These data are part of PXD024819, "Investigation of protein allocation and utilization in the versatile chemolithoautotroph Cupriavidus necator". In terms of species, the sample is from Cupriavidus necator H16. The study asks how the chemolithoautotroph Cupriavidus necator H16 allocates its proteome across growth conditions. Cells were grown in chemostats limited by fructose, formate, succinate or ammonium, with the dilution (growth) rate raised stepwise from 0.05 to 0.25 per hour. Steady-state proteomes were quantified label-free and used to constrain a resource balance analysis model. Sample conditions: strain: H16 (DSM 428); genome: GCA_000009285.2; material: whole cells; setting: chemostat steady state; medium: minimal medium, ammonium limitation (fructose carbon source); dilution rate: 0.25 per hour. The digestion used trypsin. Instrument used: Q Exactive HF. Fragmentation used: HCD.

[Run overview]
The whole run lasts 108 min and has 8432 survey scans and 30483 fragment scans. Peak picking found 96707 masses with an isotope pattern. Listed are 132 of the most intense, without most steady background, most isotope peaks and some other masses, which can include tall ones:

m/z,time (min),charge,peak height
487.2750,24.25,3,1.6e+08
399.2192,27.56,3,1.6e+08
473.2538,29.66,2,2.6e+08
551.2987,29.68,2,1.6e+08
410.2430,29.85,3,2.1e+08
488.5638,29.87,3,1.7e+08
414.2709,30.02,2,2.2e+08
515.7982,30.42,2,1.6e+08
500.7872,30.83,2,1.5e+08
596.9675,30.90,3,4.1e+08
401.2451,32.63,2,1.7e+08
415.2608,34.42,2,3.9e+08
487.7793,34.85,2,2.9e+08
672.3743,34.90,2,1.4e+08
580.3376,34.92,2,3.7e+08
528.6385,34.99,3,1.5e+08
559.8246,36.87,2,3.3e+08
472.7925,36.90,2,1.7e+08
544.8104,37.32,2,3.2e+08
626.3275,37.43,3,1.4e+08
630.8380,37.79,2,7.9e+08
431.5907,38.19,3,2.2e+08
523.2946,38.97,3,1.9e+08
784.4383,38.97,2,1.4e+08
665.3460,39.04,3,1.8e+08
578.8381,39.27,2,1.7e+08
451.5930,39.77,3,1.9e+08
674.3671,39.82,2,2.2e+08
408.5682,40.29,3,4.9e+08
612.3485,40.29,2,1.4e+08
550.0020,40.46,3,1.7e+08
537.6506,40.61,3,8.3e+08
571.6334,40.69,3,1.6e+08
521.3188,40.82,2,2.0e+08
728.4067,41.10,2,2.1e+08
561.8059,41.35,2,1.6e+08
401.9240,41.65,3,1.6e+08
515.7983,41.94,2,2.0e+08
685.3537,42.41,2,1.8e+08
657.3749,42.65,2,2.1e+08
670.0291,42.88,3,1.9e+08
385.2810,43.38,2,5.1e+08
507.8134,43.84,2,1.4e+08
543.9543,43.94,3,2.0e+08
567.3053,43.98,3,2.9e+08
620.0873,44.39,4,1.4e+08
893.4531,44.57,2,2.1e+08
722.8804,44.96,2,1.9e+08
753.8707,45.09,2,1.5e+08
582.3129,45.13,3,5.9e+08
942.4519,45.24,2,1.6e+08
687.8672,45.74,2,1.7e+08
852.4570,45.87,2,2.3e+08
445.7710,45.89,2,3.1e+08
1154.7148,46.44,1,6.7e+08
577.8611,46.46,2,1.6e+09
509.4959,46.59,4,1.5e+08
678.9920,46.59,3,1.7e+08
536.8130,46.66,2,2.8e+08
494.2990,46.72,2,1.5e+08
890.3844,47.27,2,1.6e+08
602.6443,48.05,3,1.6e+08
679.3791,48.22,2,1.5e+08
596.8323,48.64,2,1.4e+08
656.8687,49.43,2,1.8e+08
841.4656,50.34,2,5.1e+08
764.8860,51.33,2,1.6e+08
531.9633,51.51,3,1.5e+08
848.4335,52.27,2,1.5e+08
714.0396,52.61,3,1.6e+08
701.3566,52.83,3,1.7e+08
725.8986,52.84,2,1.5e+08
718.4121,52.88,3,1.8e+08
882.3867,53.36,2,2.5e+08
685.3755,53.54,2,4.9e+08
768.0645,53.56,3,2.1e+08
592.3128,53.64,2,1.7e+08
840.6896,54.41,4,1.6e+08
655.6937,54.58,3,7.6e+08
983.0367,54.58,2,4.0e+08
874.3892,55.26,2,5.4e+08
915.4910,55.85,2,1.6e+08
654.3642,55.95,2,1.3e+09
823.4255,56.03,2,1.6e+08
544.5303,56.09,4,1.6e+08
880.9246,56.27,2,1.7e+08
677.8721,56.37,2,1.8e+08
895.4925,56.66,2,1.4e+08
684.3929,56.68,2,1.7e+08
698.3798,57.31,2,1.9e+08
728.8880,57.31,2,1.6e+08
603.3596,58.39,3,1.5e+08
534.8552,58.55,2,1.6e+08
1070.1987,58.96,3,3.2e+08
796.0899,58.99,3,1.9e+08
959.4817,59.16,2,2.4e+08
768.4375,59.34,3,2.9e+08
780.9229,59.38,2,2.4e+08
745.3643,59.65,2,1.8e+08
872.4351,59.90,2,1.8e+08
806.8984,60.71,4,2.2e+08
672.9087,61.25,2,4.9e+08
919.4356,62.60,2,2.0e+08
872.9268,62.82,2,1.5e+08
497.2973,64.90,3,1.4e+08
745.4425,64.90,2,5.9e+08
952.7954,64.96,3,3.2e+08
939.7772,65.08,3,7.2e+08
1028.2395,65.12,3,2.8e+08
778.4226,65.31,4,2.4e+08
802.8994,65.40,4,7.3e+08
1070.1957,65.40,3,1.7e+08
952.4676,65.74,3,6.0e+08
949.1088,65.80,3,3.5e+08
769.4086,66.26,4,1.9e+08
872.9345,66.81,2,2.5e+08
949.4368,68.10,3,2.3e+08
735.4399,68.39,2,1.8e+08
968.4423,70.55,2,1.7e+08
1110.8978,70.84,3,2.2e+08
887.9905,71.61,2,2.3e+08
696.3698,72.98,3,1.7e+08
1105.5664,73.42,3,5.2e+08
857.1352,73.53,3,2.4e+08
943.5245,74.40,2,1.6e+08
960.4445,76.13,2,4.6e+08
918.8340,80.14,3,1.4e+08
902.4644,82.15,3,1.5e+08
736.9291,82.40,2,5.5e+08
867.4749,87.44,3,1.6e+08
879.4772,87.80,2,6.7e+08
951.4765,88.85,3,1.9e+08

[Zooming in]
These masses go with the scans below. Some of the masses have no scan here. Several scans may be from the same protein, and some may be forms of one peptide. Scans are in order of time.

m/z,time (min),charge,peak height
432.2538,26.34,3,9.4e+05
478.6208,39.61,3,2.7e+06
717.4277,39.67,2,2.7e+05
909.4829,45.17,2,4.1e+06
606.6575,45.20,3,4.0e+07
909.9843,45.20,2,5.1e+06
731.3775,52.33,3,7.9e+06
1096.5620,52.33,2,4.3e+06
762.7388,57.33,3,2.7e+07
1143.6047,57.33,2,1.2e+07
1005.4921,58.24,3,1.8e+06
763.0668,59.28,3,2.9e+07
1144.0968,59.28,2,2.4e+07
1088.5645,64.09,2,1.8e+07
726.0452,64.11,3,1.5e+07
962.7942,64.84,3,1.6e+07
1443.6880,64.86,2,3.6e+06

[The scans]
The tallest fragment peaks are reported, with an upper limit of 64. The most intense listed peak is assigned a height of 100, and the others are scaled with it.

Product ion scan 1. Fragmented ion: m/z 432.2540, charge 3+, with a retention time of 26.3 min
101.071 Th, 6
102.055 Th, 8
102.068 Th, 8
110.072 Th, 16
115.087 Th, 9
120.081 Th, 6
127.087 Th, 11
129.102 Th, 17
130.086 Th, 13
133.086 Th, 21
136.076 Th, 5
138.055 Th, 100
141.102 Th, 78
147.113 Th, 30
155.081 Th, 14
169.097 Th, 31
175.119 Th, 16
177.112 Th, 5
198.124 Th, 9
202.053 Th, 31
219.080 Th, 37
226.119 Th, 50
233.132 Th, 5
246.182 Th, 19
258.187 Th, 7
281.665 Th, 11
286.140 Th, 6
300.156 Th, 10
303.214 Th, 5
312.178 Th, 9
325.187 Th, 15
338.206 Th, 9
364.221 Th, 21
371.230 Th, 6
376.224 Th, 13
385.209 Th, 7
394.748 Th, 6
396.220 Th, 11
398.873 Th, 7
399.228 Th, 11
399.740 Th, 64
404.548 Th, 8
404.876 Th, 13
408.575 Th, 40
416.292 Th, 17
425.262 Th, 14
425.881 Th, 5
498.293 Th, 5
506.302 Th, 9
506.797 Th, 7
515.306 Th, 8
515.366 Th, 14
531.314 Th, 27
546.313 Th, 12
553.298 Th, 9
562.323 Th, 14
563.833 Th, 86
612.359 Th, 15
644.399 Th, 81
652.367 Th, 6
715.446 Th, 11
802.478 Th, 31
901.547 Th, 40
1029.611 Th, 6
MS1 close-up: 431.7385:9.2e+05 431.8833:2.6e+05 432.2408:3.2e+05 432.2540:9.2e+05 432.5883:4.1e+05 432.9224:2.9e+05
Assigned peaks: 147.113 [y1+ +K], 303.214 [y2+ +R], 515.366 [y4+ +VL], 258.187 [y4++], 715.446 [y6+ +AE], 802.478 [y7+ +S], 901.547 [y8+ +V], 1029.611 [y9+ +Q], 515.306 [y9++], 563.833 [y10++ +P], 376.224 [y10+++], 612.359 [y11++ +P], 408.575 [y11+++], 169.097 [b2+ +AP], 129.102 [y1-H2O+], 130.086 [y1-NH3+], 506.302 [y9-H2O++], 506.797 [y9-NH3++], 141.102 [a2+], 300.156 [int(AEV)], 325.187 [int(PQV)], 101.071 [imm Q], 102.055 [imm E]
Ranked matches:
- APPQVSAEVLRK - 0.99
Source protein: Chaperone protein DnaK (dnaK, Q0K757)

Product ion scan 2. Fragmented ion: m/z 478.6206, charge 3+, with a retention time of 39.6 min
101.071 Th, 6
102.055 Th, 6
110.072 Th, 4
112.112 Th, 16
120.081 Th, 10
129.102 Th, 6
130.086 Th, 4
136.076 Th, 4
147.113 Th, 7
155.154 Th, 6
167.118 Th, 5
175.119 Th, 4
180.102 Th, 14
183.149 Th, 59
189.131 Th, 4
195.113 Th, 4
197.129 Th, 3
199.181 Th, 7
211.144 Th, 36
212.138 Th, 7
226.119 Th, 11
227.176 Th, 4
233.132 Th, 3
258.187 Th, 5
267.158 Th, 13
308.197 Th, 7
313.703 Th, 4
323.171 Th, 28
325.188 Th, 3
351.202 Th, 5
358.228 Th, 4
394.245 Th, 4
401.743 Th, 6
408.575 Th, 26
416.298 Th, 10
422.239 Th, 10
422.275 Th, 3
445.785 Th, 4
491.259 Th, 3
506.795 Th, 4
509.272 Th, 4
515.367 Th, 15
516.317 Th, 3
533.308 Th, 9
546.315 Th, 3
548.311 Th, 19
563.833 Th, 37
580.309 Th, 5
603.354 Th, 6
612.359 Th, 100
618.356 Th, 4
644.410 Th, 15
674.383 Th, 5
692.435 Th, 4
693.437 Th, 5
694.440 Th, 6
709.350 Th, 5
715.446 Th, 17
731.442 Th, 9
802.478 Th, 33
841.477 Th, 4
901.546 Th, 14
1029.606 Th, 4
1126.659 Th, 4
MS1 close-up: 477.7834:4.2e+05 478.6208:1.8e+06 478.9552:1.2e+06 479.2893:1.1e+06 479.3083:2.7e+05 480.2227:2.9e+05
Against scan 1, this peptide measures about 139.10 Da heavier. The peaks in common include that scan's y4++, y6+, y7+, y8+, y9+, y10++, y11++ and y11+++. Shifted by that mass: scan 1's b2+ to 308.197 (b3+ here).
Assigned peaks: 147.113 [y1+ +K], 416.298 [y3+ +LR], 515.367 [y4+ +V], 258.187 [y4++], 644.410 [y5+ +E], 715.446 [y6+ +A], 358.228 [y6++], 802.478 [y7+ +S], 401.743 [y7++], 901.546 [y8+ +V], 1029.606 [y9+ +Q], 1126.659 [y10+ +P], 563.833 [y10++], 612.359 [y11++ +P], 408.575 [y11+++], 211.144 [b2+ +[+26.0157]-LA], 308.197 [b3+ +P], 533.308 [b5+ +PQ], 129.102 [y1-H2O+], 130.086 [y1-NH3+], 313.703 [y5-H2O++], 506.795 [y9-NH3++], 603.354 [y11-H2O++], 112.112 [a1+], 183.149 [a2+], 167.118 [int(PP-CO)], 195.113 [int(PP)], 226.119 [int(PQ)], 323.171 [int(PPQ)], 325.188 [int(PQV)], 422.239 [int(PPQV)], 509.272 [int(PPQVS)], 580.309 [int(PPQVSA)], 101.071 [imm Q], 102.055 [imm E]
Ranked matches:
- [+26.0157]-LAPPQVSAEVLRK - 0.85
Source protein: Chaperone protein DnaK (dnaK, Q0K757)

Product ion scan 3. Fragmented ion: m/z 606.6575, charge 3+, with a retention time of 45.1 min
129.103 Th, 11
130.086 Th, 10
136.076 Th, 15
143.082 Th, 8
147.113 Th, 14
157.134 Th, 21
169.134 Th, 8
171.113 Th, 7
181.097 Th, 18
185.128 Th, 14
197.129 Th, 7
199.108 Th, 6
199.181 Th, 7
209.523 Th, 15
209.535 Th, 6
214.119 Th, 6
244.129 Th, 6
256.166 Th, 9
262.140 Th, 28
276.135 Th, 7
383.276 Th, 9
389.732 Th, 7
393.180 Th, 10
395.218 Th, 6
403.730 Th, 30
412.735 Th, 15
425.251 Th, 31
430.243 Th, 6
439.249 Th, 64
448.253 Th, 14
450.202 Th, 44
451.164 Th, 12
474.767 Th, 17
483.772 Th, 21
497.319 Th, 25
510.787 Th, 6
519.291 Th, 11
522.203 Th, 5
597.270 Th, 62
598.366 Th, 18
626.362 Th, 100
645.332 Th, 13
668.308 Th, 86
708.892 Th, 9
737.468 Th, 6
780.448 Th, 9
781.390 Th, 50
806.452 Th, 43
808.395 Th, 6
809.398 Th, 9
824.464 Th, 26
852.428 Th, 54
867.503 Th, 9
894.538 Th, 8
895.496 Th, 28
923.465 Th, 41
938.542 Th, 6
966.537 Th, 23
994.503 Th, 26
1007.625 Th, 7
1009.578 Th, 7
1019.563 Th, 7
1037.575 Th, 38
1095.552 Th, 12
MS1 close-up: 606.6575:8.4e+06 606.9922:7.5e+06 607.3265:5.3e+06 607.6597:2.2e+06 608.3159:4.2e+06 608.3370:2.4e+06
Assigned peaks: 147.113 [y1+ +K], 262.140 [y2+ +D], 393.180 [y3+ +M], 450.202 [y4+ +G], 597.270 [y5+ +F], 668.308 [y6+ +A], 781.390 [y7+ +L], 852.428 [y8+ +A], 923.465 [y9+ +A], 994.503 [y10+ +A], 1095.552 [y11+ +T], 383.276 [b3+ +RII], 497.319 [b4+ +N], 626.362 [b5+ +E], 824.464 [b7+ +PT], 412.735 [b7++], 895.496 [b8+ +A], 448.253 [b8++], 966.537 [b9+ +A], 483.772 [b9++], 1037.575 [b10+ +A], 519.291 [b10++], 129.103 [y1-H2O+], 130.086 [y1-NH3+], 244.129 [y2-H2O+], 806.452 [b7-H2O+], 403.730 [b7-H2O++], 439.249 [b8-H2O++], 474.767 [b9-H2O++], 1019.563 [b10-H2O+], 598.366 [a5+], 867.503 [a8+], 938.542 [a9+], 1009.578 [a10+], 143.082 [int(AA)], 157.134 [int(AL-CO)], 171.113 [int(PT-CO)], 181.097 [int(PT-H2O)], 185.128 [int(AL)], 199.108 [int(PT)], 214.119 [int(AAA)], 256.166 [int(AAL)], 276.135 [int(AFG)], 451.164 [int(FGMD)]
Ranked matches:
- RIINEPTAAALAFGMDK - 0.99
Source protein: Chaperone protein DnaK (dnaK, Q0K757)

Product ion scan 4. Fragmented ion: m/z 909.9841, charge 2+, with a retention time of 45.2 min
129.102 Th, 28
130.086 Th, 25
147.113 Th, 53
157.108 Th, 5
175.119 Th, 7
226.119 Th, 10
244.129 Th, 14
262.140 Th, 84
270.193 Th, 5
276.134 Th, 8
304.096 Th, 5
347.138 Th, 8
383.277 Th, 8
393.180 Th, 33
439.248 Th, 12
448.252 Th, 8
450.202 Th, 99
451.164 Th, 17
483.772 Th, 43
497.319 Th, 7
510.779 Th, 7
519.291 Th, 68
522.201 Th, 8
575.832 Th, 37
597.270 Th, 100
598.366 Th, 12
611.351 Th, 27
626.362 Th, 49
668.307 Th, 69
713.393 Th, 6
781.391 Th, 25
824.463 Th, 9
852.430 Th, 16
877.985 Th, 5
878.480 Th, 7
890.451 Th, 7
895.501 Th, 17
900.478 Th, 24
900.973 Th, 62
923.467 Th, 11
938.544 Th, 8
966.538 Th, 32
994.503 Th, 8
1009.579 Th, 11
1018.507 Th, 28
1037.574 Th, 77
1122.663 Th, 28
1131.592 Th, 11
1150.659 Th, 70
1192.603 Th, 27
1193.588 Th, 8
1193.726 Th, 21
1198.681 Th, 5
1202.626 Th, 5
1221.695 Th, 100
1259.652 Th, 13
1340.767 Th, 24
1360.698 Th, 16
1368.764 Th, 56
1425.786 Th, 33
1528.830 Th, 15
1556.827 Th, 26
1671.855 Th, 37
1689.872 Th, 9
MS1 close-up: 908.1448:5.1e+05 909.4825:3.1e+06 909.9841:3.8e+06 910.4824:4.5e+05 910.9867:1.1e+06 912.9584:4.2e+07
Assigned peaks: 147.113 [y1+ +K], 262.140 [y2+ +D], 393.180 [y3+ +M], 450.202 [y4+ +G], 597.270 [y5+ +F], 668.307 [y6+ +A], 781.391 [y7+ +L], 852.430 [y8+ +A], 923.467 [y9+ +A], 994.503 [y10+ +A], 1192.603 [y12+ +PT], 270.193 [b2+ +RI], 383.277 [b3+ +I], 497.319 [b4+ +N], 626.362 [b5+ +E], 824.463 [b7+ +PT], 895.501 [b8+ +A], 448.252 [b8++], 966.538 [b9+ +A], 483.772 [b9++], 1037.574 [b10+ +A], 519.291 [b10++], 1150.659 [b11+ +L], 575.832 [b11++], 1221.695 [b12+ +A], 611.351 [b12++], 1368.764 [b13+ +F], 1425.786 [b14+ +G], 713.393 [b14++], 1556.827 [b15+ +M], 1671.855 [b16+ +D], 129.102 [y1-H2O+], 130.086 [y1-NH3+], 244.129 [y2-H2O+], 878.480 [b8-NH3+], 439.248 [b8-H2O++], 510.779 [b10-NH3++], 598.366 [a5+], 938.544 [a9+], 1009.579 [a10+], 1122.663 [a11+], 1340.767 [a13+], 1528.830 [a15+], 900.478 [precursor-H2O++], 900.973 [precursor-NH3++], 276.134 [int(AFG)], 304.096 [int(GMD)], 451.164 [int(FGMD)]
Ranked matches:
- RIINEPTAAALAFGMDK isolated at M+1 - 0.99
Source protein: Chaperone protein DnaK (dnaK, Q0K757)

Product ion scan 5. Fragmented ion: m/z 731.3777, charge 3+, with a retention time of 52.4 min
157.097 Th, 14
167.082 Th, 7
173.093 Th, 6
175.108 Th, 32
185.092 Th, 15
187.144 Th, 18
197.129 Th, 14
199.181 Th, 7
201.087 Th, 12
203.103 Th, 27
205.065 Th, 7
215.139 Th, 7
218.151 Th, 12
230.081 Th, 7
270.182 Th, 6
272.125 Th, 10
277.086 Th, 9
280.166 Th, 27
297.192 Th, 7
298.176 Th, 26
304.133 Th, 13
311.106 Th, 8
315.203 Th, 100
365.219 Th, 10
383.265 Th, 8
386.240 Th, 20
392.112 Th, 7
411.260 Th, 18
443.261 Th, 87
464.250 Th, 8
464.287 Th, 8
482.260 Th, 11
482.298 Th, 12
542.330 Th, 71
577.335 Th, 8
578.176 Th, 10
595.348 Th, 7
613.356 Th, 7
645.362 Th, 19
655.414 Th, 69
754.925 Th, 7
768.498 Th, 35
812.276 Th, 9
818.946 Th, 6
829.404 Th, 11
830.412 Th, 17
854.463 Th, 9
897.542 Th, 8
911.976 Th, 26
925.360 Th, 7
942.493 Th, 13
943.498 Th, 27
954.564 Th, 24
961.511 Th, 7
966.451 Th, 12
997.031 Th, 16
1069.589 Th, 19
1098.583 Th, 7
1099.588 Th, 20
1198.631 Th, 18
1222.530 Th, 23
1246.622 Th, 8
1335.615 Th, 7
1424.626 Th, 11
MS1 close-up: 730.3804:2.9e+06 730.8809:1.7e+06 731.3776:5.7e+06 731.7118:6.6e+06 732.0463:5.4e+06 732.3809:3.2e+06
Assigned peaks: 218.151 [y2+ +AK], 315.203 [y3+ +P], 386.240 [y4+ +A], 443.261 [y5+ +G], 542.330 [y6+ +V], 655.414 [y7+ +L], 768.498 [y8+ +I], 897.542 [y9+ +E], 954.564 [y10+ +G], 1069.589 [y11+ +D], 1198.631 [y12+ +E], 203.103 [b2+ +TT], 613.356 [b6+], 1424.626 [b13+], 297.192 [y3-H2O+], 298.176 [y3-NH3+], 185.092 [b2-H2O+], 482.260 [b5-H2O+], 595.348 [b6-H2O+], 175.108 [a2+], 157.097 [int(VG)], 270.182 [int(LVG)], 277.086 [int(M[+15.9949]E)], 311.106 [int(YM[+15.9949])], 383.265 [int(ILVG)], 392.112 [int(M[+15.9949]ED)], 411.260 [int(PSII)], 482.298 [int(PSIIA)], 645.362 [int(PSIIAY)]
Ranked matches:
- TTPSIIAYM[+15.9949]EDGEILVGAPAK - 0.99
Source protein: Chaperone protein DnaK (dnaK, Q0K757)

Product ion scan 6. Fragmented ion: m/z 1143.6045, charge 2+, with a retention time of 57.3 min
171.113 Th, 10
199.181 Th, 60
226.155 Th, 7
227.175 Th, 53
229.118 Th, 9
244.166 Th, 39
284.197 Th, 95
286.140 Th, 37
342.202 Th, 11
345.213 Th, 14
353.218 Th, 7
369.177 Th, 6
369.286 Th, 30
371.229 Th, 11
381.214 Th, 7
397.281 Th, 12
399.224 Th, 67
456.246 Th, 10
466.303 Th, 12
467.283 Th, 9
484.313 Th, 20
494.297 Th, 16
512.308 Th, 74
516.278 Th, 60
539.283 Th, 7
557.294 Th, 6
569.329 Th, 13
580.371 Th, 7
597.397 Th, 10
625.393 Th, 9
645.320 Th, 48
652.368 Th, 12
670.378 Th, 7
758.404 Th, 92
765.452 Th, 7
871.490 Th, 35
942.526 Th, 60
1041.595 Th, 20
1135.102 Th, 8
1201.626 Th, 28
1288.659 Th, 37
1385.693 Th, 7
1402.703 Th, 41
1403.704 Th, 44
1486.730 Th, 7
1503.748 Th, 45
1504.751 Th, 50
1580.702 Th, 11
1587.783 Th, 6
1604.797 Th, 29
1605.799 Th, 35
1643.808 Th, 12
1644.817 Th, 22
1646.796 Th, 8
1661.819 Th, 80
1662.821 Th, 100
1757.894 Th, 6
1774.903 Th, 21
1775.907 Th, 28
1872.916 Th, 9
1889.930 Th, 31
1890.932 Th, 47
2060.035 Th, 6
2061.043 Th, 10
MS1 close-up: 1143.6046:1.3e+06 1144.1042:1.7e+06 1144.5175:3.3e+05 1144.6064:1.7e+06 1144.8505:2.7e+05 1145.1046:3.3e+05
Assigned peaks: 244.166 [y2+ +PK], 345.213 [y3+ +T], 516.278 [y5+ +GN], 645.320 [y6+ +E], 758.404 [y7+ +L], 871.490 [y8+ +I], 942.526 [y9+ +A], 1041.595 [y10+ +V], 1201.626 [y11+ +C[+57.0215]], 1288.659 [y12+ +S], 1402.703 [y13+ +N], 1503.748 [y14+ +T], 1604.797 [y15+ +T], 1661.819 [y16+ +G], 1774.903 [y17+ +L], 1889.930 [y18+ +D], 2060.035 [y20+ +GI], 227.175 [b2+ +II], 284.197 [b3+ +G], 397.281 [b4+ +I], 512.308 [b5+ +D], 625.393 [b6+ +L], 226.155 [y2-H2O+], 1486.730 [y14-NH3+], 1587.783 [y15-NH3+], 1643.808 [y16-H2O+], 1872.916 [y18-NH3+], 494.297 [b5-H2O+], 765.452 [b8-H2O+], 199.181 [a2+], 369.286 [a4+], 484.313 [a5+], 597.397 [a6+], 1135.102 [precursor-NH3++], 171.113 [int(IG)], 229.118 [int(ID)], 286.140 [int(GID)], 342.202 [int(IDL)], 399.224 [int(IGID)], 1403.704 [y13+ M+1], 1504.751 [y14+ M+1], 1605.799 [y15+ M+1], 1644.817 [y16-H2O+ M+1], 1662.821 [y16+ M+1], 1775.907 [y17+ M+1], 1890.932 [y18+ M+1], 2061.043 [y20+ M+1]
Ranked matches:
- IIGIDLGTTNSC[+57.0215]VAILEGNTPK - 0.99
Source protein: Chaperone protein DnaK (dnaK, Q0K757)

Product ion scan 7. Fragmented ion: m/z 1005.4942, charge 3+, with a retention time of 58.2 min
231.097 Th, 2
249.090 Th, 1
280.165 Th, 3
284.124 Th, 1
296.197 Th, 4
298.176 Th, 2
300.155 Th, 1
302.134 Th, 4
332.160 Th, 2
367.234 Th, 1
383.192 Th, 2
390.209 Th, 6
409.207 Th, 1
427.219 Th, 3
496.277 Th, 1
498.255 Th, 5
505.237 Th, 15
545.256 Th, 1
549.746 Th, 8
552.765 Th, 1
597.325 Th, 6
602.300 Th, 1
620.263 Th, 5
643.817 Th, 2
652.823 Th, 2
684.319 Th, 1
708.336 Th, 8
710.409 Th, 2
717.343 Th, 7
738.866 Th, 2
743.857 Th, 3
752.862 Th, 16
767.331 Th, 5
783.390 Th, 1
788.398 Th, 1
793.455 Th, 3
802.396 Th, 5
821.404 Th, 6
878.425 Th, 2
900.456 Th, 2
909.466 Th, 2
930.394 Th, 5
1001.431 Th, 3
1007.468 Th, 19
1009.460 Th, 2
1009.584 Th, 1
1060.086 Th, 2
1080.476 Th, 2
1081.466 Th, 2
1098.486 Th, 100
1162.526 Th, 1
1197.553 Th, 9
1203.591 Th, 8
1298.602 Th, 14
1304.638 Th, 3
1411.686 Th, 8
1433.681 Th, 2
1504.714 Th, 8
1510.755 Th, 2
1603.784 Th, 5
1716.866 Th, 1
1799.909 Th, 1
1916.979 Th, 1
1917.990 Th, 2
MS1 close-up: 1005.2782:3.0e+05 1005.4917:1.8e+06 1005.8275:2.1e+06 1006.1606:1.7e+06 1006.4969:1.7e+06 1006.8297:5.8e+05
Assigned peaks: 390.209 [y3+ +SQR], 505.237 [y4+ +D], 620.263 [y5+ +N[+0.9840]], 767.331 [y6+ +F], 930.394 [y7+ +Y], 1001.431 [y8+ +A], 1098.486 [y9+ +P], 549.746 [y9++], 1197.553 [y10+ +V], 1298.602 [y11+ +T], 1411.686 [y12+ +I], 1510.755 [y13+ +V], 545.256 [b5+], 821.404 [b7+ +YL], 878.425 [b8+ +G], 1007.468 [b9+ +E], 552.765 [b10++ +P], 1203.591 [b11+ +V], 602.300 [b11++], 1304.638 [b12+ +T], 652.823 [b12++], 1433.681 [b13+ +E], 717.343 [b13++], 1504.714 [b14+ +A], 752.862 [b14++], 1603.784 [b15+ +V], 802.396 [b15++], 1716.866 [b16+ +I], 909.466 [b17++ +T], 1916.979 [b18+ +V], 1080.476 [y9-H2O+], 1081.466 [y9-NH3+], 643.817 [b12-H2O++], 708.336 [b13-H2O++], 743.857 [b14-H2O++], 1799.909 [b17-H2O+], 900.456 [b17-H2O++], 231.097 [int(TE)], 280.165 [int(PVT-H2O)], 284.124 [int(GEP)], 298.176 [int(PVT)], 300.155 [int(LGE)], 302.134 [int(TAE)], 332.160 [int(PAY)], 383.192 [int(GEPV)], 427.219 [int(EPVT)], 498.255 [int(PVTEA)], 597.325 [int(PVTEAV)], 1917.990 [b18+ M+1]
Ranked matches:
- KTAEDYLGEPVTEAVITVPAYFN[+0.9840]DSQR - 0.99
Source protein: Chaperone protein DnaK (dnaK, Q0K757)

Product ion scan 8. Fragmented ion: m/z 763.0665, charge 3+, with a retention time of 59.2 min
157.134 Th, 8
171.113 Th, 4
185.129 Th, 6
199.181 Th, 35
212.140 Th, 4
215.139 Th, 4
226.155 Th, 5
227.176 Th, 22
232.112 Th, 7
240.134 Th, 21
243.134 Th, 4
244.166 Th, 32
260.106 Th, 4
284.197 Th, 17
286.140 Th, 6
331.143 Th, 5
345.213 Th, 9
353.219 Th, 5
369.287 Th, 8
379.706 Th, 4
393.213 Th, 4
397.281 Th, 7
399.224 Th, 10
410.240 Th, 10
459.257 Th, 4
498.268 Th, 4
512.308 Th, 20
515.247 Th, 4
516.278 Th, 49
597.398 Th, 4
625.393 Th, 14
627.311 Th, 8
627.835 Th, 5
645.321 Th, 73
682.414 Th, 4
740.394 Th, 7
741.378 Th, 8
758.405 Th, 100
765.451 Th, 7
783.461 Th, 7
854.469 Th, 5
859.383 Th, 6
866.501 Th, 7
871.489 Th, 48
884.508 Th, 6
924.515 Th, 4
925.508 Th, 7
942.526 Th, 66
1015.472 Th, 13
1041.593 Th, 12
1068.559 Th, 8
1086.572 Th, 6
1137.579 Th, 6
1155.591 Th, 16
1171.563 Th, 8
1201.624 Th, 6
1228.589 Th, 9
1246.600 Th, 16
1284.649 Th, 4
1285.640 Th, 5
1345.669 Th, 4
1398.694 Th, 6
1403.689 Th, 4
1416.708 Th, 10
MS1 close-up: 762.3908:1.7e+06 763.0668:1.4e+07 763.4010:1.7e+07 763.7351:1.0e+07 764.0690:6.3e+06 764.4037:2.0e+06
Against scan 6, the neutral mass is about 0.98 Da heavier. The peaks in common include scan 6's y3+, y5+, y6+, y7+, y8+, y9+, y10+ and y11+. Shifted by that mass: scan 6's y13+ to 1403.689.
Assigned peaks: 244.166 [y2+ +PK], 345.213 [y3+ +T], 459.257 [y4+ +N], 516.278 [y5+ +G], 645.321 [y6+ +E], 758.405 [y7+ +L], 379.706 [y7++], 871.489 [y8+ +I], 942.526 [y9+ +A], 1041.593 [y10+ +V], 1201.624 [y11+ +C[+57.0215]], 1403.689 [y13+ +N[+0.9840]S], 227.176 [b2+ +II], 284.197 [b3+ +G], 397.281 [b4+ +I], 512.308 [b5+ +D], 625.393 [b6+ +L], 682.414 [b7+ +G], 783.461 [b8+ +T], 884.508 [b9+ +T], 1086.572 [b11+ +N[+0.9840]S], 1246.600 [b12+ +C[+57.0215]], 1345.669 [b13+ +V], 1416.708 [b14+ +A], 226.155 [y2-H2O+], 498.268 [y5-H2O+], 627.311 [y6-H2O+], 740.394 [y7-H2O+], 741.378 [y7-NH3+], 854.469 [y8-NH3+], 924.515 [y9-H2O+], 925.508 [y9-NH3+], 765.451 [b8-H2O+], 866.501 [b9-H2O+], 1068.559 [b11-H2O+], 1228.589 [b12-H2O+], 1398.694 [b14-H2O+], 199.181 [a2+], 369.287 [a4+], 597.398 [a6+], 157.134 [int(AI-CO)], 171.113 [int(IG)], 185.129 [int(AI)], 215.139 [int(LE-CO)], 232.112 [int(C[+57.0215]V-CO)], 243.134 [int(LE)], 260.106 [int(C[+57.0215]V)], 286.140 [int(GID)], 331.143 [int(C[+57.0215]VA)], 399.224 [int(IGID)]
Ranked matches:
- IIGIDLGTTN[+0.9840]SC[+57.0215]VAILEGNTPK - 0.95
Source protein: Chaperone protein DnaK (dnaK, Q0K757)

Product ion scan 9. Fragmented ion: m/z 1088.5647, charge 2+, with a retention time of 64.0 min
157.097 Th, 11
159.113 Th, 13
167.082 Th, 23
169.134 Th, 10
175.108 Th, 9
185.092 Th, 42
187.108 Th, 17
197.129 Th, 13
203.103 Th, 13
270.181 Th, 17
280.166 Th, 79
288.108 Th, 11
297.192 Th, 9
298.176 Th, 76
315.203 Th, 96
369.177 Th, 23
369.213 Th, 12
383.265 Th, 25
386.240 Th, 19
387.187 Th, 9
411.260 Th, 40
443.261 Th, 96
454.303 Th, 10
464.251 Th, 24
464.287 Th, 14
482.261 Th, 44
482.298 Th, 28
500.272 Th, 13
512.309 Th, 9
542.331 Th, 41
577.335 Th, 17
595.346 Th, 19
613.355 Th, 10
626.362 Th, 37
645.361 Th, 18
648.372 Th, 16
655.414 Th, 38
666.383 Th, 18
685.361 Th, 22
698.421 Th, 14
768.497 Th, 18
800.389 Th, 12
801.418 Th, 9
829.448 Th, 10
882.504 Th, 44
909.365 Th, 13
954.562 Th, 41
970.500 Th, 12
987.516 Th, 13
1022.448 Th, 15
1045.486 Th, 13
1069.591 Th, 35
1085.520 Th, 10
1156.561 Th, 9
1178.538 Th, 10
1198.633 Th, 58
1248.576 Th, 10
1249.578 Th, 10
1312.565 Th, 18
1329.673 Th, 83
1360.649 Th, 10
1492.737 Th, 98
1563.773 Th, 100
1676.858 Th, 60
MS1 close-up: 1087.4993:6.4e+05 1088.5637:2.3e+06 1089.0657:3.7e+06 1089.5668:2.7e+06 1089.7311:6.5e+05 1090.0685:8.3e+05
Against scan 5, this peptide measures about 16.00 Da lighter. Shared peaks include scan 5's y4+, y5+, y6+, y7+, y8+, y10+, y11+ and y12+.
Assigned peaks: 315.203 [y3+ +PAK], 386.240 [y4+ +A], 443.261 [y5+ +G], 542.331 [y6+ +V], 655.414 [y7+ +L], 768.497 [y8+ +I], 954.562 [y10+ +GE], 1069.591 [y11+ +D], 1198.633 [y12+ +E], 1329.673 [y13+ +M], 1492.737 [y14+ +Y], 1563.773 [y15+ +A], 1676.858 [y16+ +I], 987.516 [y19++ +PSI], 203.103 [b2+ +TT], 387.187 [b4+ +PS], 500.272 [b5+ +I], 613.355 [b6+ +I], 297.192 [y3-H2O+], 298.176 [y3-NH3+], 369.213 [y4-NH3+], 185.092 [b2-H2O+], 369.177 [b4-H2O+], 482.261 [b5-H2O+], 595.346 [b6-H2O+], 666.383 [b7-H2O+], 829.448 [b8-H2O+], 175.108 [a2+], 157.097 [int(VG)], 270.181 [int(LVG)], 383.265 [int(ILVG)], 411.260 [int(PSII)], 482.298 [int(PSIIA)], 645.361 [int(PSIIAY)]
Ranked matches:
- TTPSIIAYMEDGEILVGAPAK - 0.99
Source protein: Chaperone protein DnaK (dnaK, Q0K757)

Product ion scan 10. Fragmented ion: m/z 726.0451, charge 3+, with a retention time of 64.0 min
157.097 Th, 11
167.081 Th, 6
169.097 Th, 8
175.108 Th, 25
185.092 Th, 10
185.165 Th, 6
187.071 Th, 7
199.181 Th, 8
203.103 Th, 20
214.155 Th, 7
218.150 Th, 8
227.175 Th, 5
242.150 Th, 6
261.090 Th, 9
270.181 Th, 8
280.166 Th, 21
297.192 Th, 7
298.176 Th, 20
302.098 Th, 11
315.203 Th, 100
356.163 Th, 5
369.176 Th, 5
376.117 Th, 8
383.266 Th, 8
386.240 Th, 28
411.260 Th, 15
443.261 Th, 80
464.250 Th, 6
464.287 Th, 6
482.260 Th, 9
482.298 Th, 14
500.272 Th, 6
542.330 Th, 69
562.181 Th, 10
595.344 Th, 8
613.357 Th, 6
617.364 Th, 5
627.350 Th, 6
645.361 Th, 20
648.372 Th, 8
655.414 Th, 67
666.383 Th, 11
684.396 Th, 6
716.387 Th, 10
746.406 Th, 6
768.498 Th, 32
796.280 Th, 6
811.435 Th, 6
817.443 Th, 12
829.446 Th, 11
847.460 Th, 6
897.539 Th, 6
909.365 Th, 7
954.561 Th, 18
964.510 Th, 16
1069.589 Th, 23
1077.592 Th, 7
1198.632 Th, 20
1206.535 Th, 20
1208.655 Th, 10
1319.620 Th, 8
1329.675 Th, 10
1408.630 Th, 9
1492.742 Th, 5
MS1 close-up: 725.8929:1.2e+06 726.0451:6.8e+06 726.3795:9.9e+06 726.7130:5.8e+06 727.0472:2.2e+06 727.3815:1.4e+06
Same neutral mass as scan 9, in a different charge state and at about the same time. Recurring here: scan 9's y6+, y7+, y8+, y10+, y11+, y12+, y13+ and y14+.
Assigned peaks: 218.150 [y2+ +AK], 315.203 [y3+ +P], 386.240 [y4+ +A], 443.261 [y5+ +G], 542.330 [y6+ +V], 655.414 [y7+ +L], 768.498 [y8+ +I], 897.539 [y9+ +E], 954.561 [y10+ +G], 1069.589 [y11+ +D], 1198.632 [y12+ +E], 1329.675 [y13+ +M], 1492.742 [y14+ +Y], 203.103 [b2+ +TT], 500.272 [b5+ +PSI], 613.357 [b6+ +I], 684.396 [b7+ +A], 847.460 [b8+ +Y], 1408.630 [b13+], 297.192 [y3-H2O+], 298.176 [y3-NH3+], 185.092 [b2-H2O+], 369.176 [b4-H2O+], 482.260 [b5-H2O+], 595.344 [b6-H2O+], 666.383 [b7-H2O+], 829.446 [b8-H2O+], 175.108 [a2+], 157.097 [int(VG)], 169.097 [int(AP)], 187.071 [int(GE)], 199.181 [int(II-CO)], 227.175 [int(II)], 261.090 [int(ME)], 270.181 [int(LVG)], 302.098 [int(EDG)], 376.117 [int(MED)], 383.266 [int(ILVG)], 411.260 [int(PSII)], 482.298 [int(PSIIA)], 645.361 [int(PSIIAY)]
Ranked matches:
- TTPSIIAYMEDGEILVGAPAK - 0.99
Source protein: Chaperone protein DnaK (dnaK, Q0K757)
Further peaks fit a co-eluting peptide: QLMLFAEEILSR, charge 2, m/z 725.39; its peaks: 242.150 [b2+], 617.364 [y5+], 746.406 [y6+], 817.443 [y7+], 964.510 [y8+], 1077.592 [y9+]

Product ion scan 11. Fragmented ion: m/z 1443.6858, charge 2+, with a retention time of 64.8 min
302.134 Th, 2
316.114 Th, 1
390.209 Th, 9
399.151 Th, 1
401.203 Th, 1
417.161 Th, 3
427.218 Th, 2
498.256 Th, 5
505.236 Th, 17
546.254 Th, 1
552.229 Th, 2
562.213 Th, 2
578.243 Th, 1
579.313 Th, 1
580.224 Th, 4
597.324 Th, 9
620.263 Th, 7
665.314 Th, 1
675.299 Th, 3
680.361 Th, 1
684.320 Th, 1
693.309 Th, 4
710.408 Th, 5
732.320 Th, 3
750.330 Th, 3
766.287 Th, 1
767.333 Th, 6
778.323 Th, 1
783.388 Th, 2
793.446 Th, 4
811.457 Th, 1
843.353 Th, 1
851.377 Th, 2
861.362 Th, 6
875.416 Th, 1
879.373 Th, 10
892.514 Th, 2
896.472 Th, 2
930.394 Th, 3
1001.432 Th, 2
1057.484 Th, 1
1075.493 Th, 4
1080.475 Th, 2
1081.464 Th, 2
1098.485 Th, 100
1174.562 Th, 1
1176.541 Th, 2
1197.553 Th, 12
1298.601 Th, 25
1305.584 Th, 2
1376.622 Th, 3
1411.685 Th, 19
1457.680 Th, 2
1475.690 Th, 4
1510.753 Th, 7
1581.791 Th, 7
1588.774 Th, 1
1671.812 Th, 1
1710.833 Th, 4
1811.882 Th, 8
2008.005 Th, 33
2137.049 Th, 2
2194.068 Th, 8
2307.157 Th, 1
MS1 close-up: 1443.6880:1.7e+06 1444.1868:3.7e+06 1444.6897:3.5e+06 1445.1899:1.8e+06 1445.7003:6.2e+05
Compared with scan 7, this peptide measures about 128.10 Da lighter. The peaks in common include scan 7's y6+, y7+, y8+, y9+, y10+, y11+, y12+ and y13+. Moved by the same mass: scan 7's b5+ to 417.161 (b4+ here), b7+ to 693.309 (b6+ here), b8+ to 750.330 (b7+ here), b9+ to 879.373 (b8+ here), b11+ to 1075.493 (b10+ here).
Assigned peaks: 390.209 [y3+ +SQR], 505.236 [y4+ +D], 620.263 [y5+ +N[+0.9840]], 767.333 [y6+ +F], 930.394 [y7+ +Y], 1001.432 [y8+ +A], 1098.485 [y9+ +P], 1197.553 [y10+ +V], 1298.601 [y11+ +T], 1411.685 [y12+ +I], 1510.753 [y13+ +V], 1581.791 [y14+ +A], 1710.833 [y15+ +E], 1811.882 [y16+ +T], 2008.005 [y18+ +PV], 2137.049 [y19+ +E], 2194.068 [y20+ +G], 2307.157 [y21+ +L], 302.134 [b3+ +TAE], 417.161 [b4+ +D], 580.224 [b5+ +Y], 693.309 [b6+ +L], 750.330 [b7+ +G], 879.373 [b8+ +E], 1075.493 [b10+ +PV], 1176.541 [b11+ +T], 1305.584 [b12+ +E], 1376.622 [b13+ +A], 1475.690 [b14+ +V], 1588.774 [b15+ +I], 1080.475 [y9-H2O+], 1081.464 [y9-NH3+], 399.151 [b4-H2O+], 562.213 [b5-H2O+], 675.299 [b6-H2O+], 732.320 [b7-H2O+], 861.362 [b8-H2O+], 1057.484 [b10-H2O+], 1457.680 [b14-H2O+], 1671.812 [b16-H2O+], 552.229 [a5+], 665.314 [a6+], 851.377 [a8+], 316.114 [int(AED)], 401.203 [int(VTEA)], 427.218 [int(EPVT)], 498.256 [int(PVTEA)], 597.324 [int(PVTEAV)]
Ranked matches:
- TAEDYLGEPVTEAVITVPAYFN[+0.9840]DSQR - 0.99
Source protein: Chaperone protein DnaK (dnaK, Q0K757)

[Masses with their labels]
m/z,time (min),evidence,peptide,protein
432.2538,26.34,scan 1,APPQVSAEVLRK,dnaK
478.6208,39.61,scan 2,[+26.0157]-LAPPQVSAEVLRK,dnaK
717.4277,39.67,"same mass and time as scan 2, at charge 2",[+26.0157]-LAPPQVSAEVLRK,dnaK
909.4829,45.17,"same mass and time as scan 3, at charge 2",RIINEPTAAALAFGMDK,dnaK
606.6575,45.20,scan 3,RIINEPTAAALAFGMDK,dnaK
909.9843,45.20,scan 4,RIINEPTAAALAFGMDK isolated at M+1,dnaK
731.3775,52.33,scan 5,TTPSIIAYM[+15.9949]EDGEILVGAPAK,dnaK
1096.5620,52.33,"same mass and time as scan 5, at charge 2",TTPSIIAYM[+15.9949]EDGEILVGAPAK,dnaK
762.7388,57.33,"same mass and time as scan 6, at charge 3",IIGIDLGTTNSC[+57.0215]VAILEGNTPK,dnaK
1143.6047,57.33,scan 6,IIGIDLGTTNSC[+57.0215]VAILEGNTPK,dnaK
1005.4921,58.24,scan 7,KTAEDYLGEPVTEAVITVPAYFN[+0.9840]DSQR,dnaK
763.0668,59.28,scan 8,IIGIDLGTTN[+0.9840]SC[+57.0215]VAILEGNTPK,dnaK
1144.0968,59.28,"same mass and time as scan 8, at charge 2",IIGIDLGTTN[+0.9840]SC[+57.0215]VAILEGNTPK,dnaK
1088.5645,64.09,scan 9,TTPSIIAYMEDGEILVGAPAK,dnaK
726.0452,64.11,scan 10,TTPSIIAYMEDGEILVGAPAK,dnaK
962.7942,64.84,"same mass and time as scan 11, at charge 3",TAEDYLGEPVTEAVITVPAYFN[+0.9840]DSQR,dnaK
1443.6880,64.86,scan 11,TAEDYLGEPVTEAVITVPAYFN[+0.9840]DSQR,dnaK

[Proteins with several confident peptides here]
- Scans 1, 2, 3, 4, 5, 6, 7, 8, 9, 10 and 11: 7 peptides of Chaperone protein DnaK (dnaK, Q0K757). These scans cover residues 4-25, 35-55, 110-122, 125-151 and 167-183 of its 650 residues.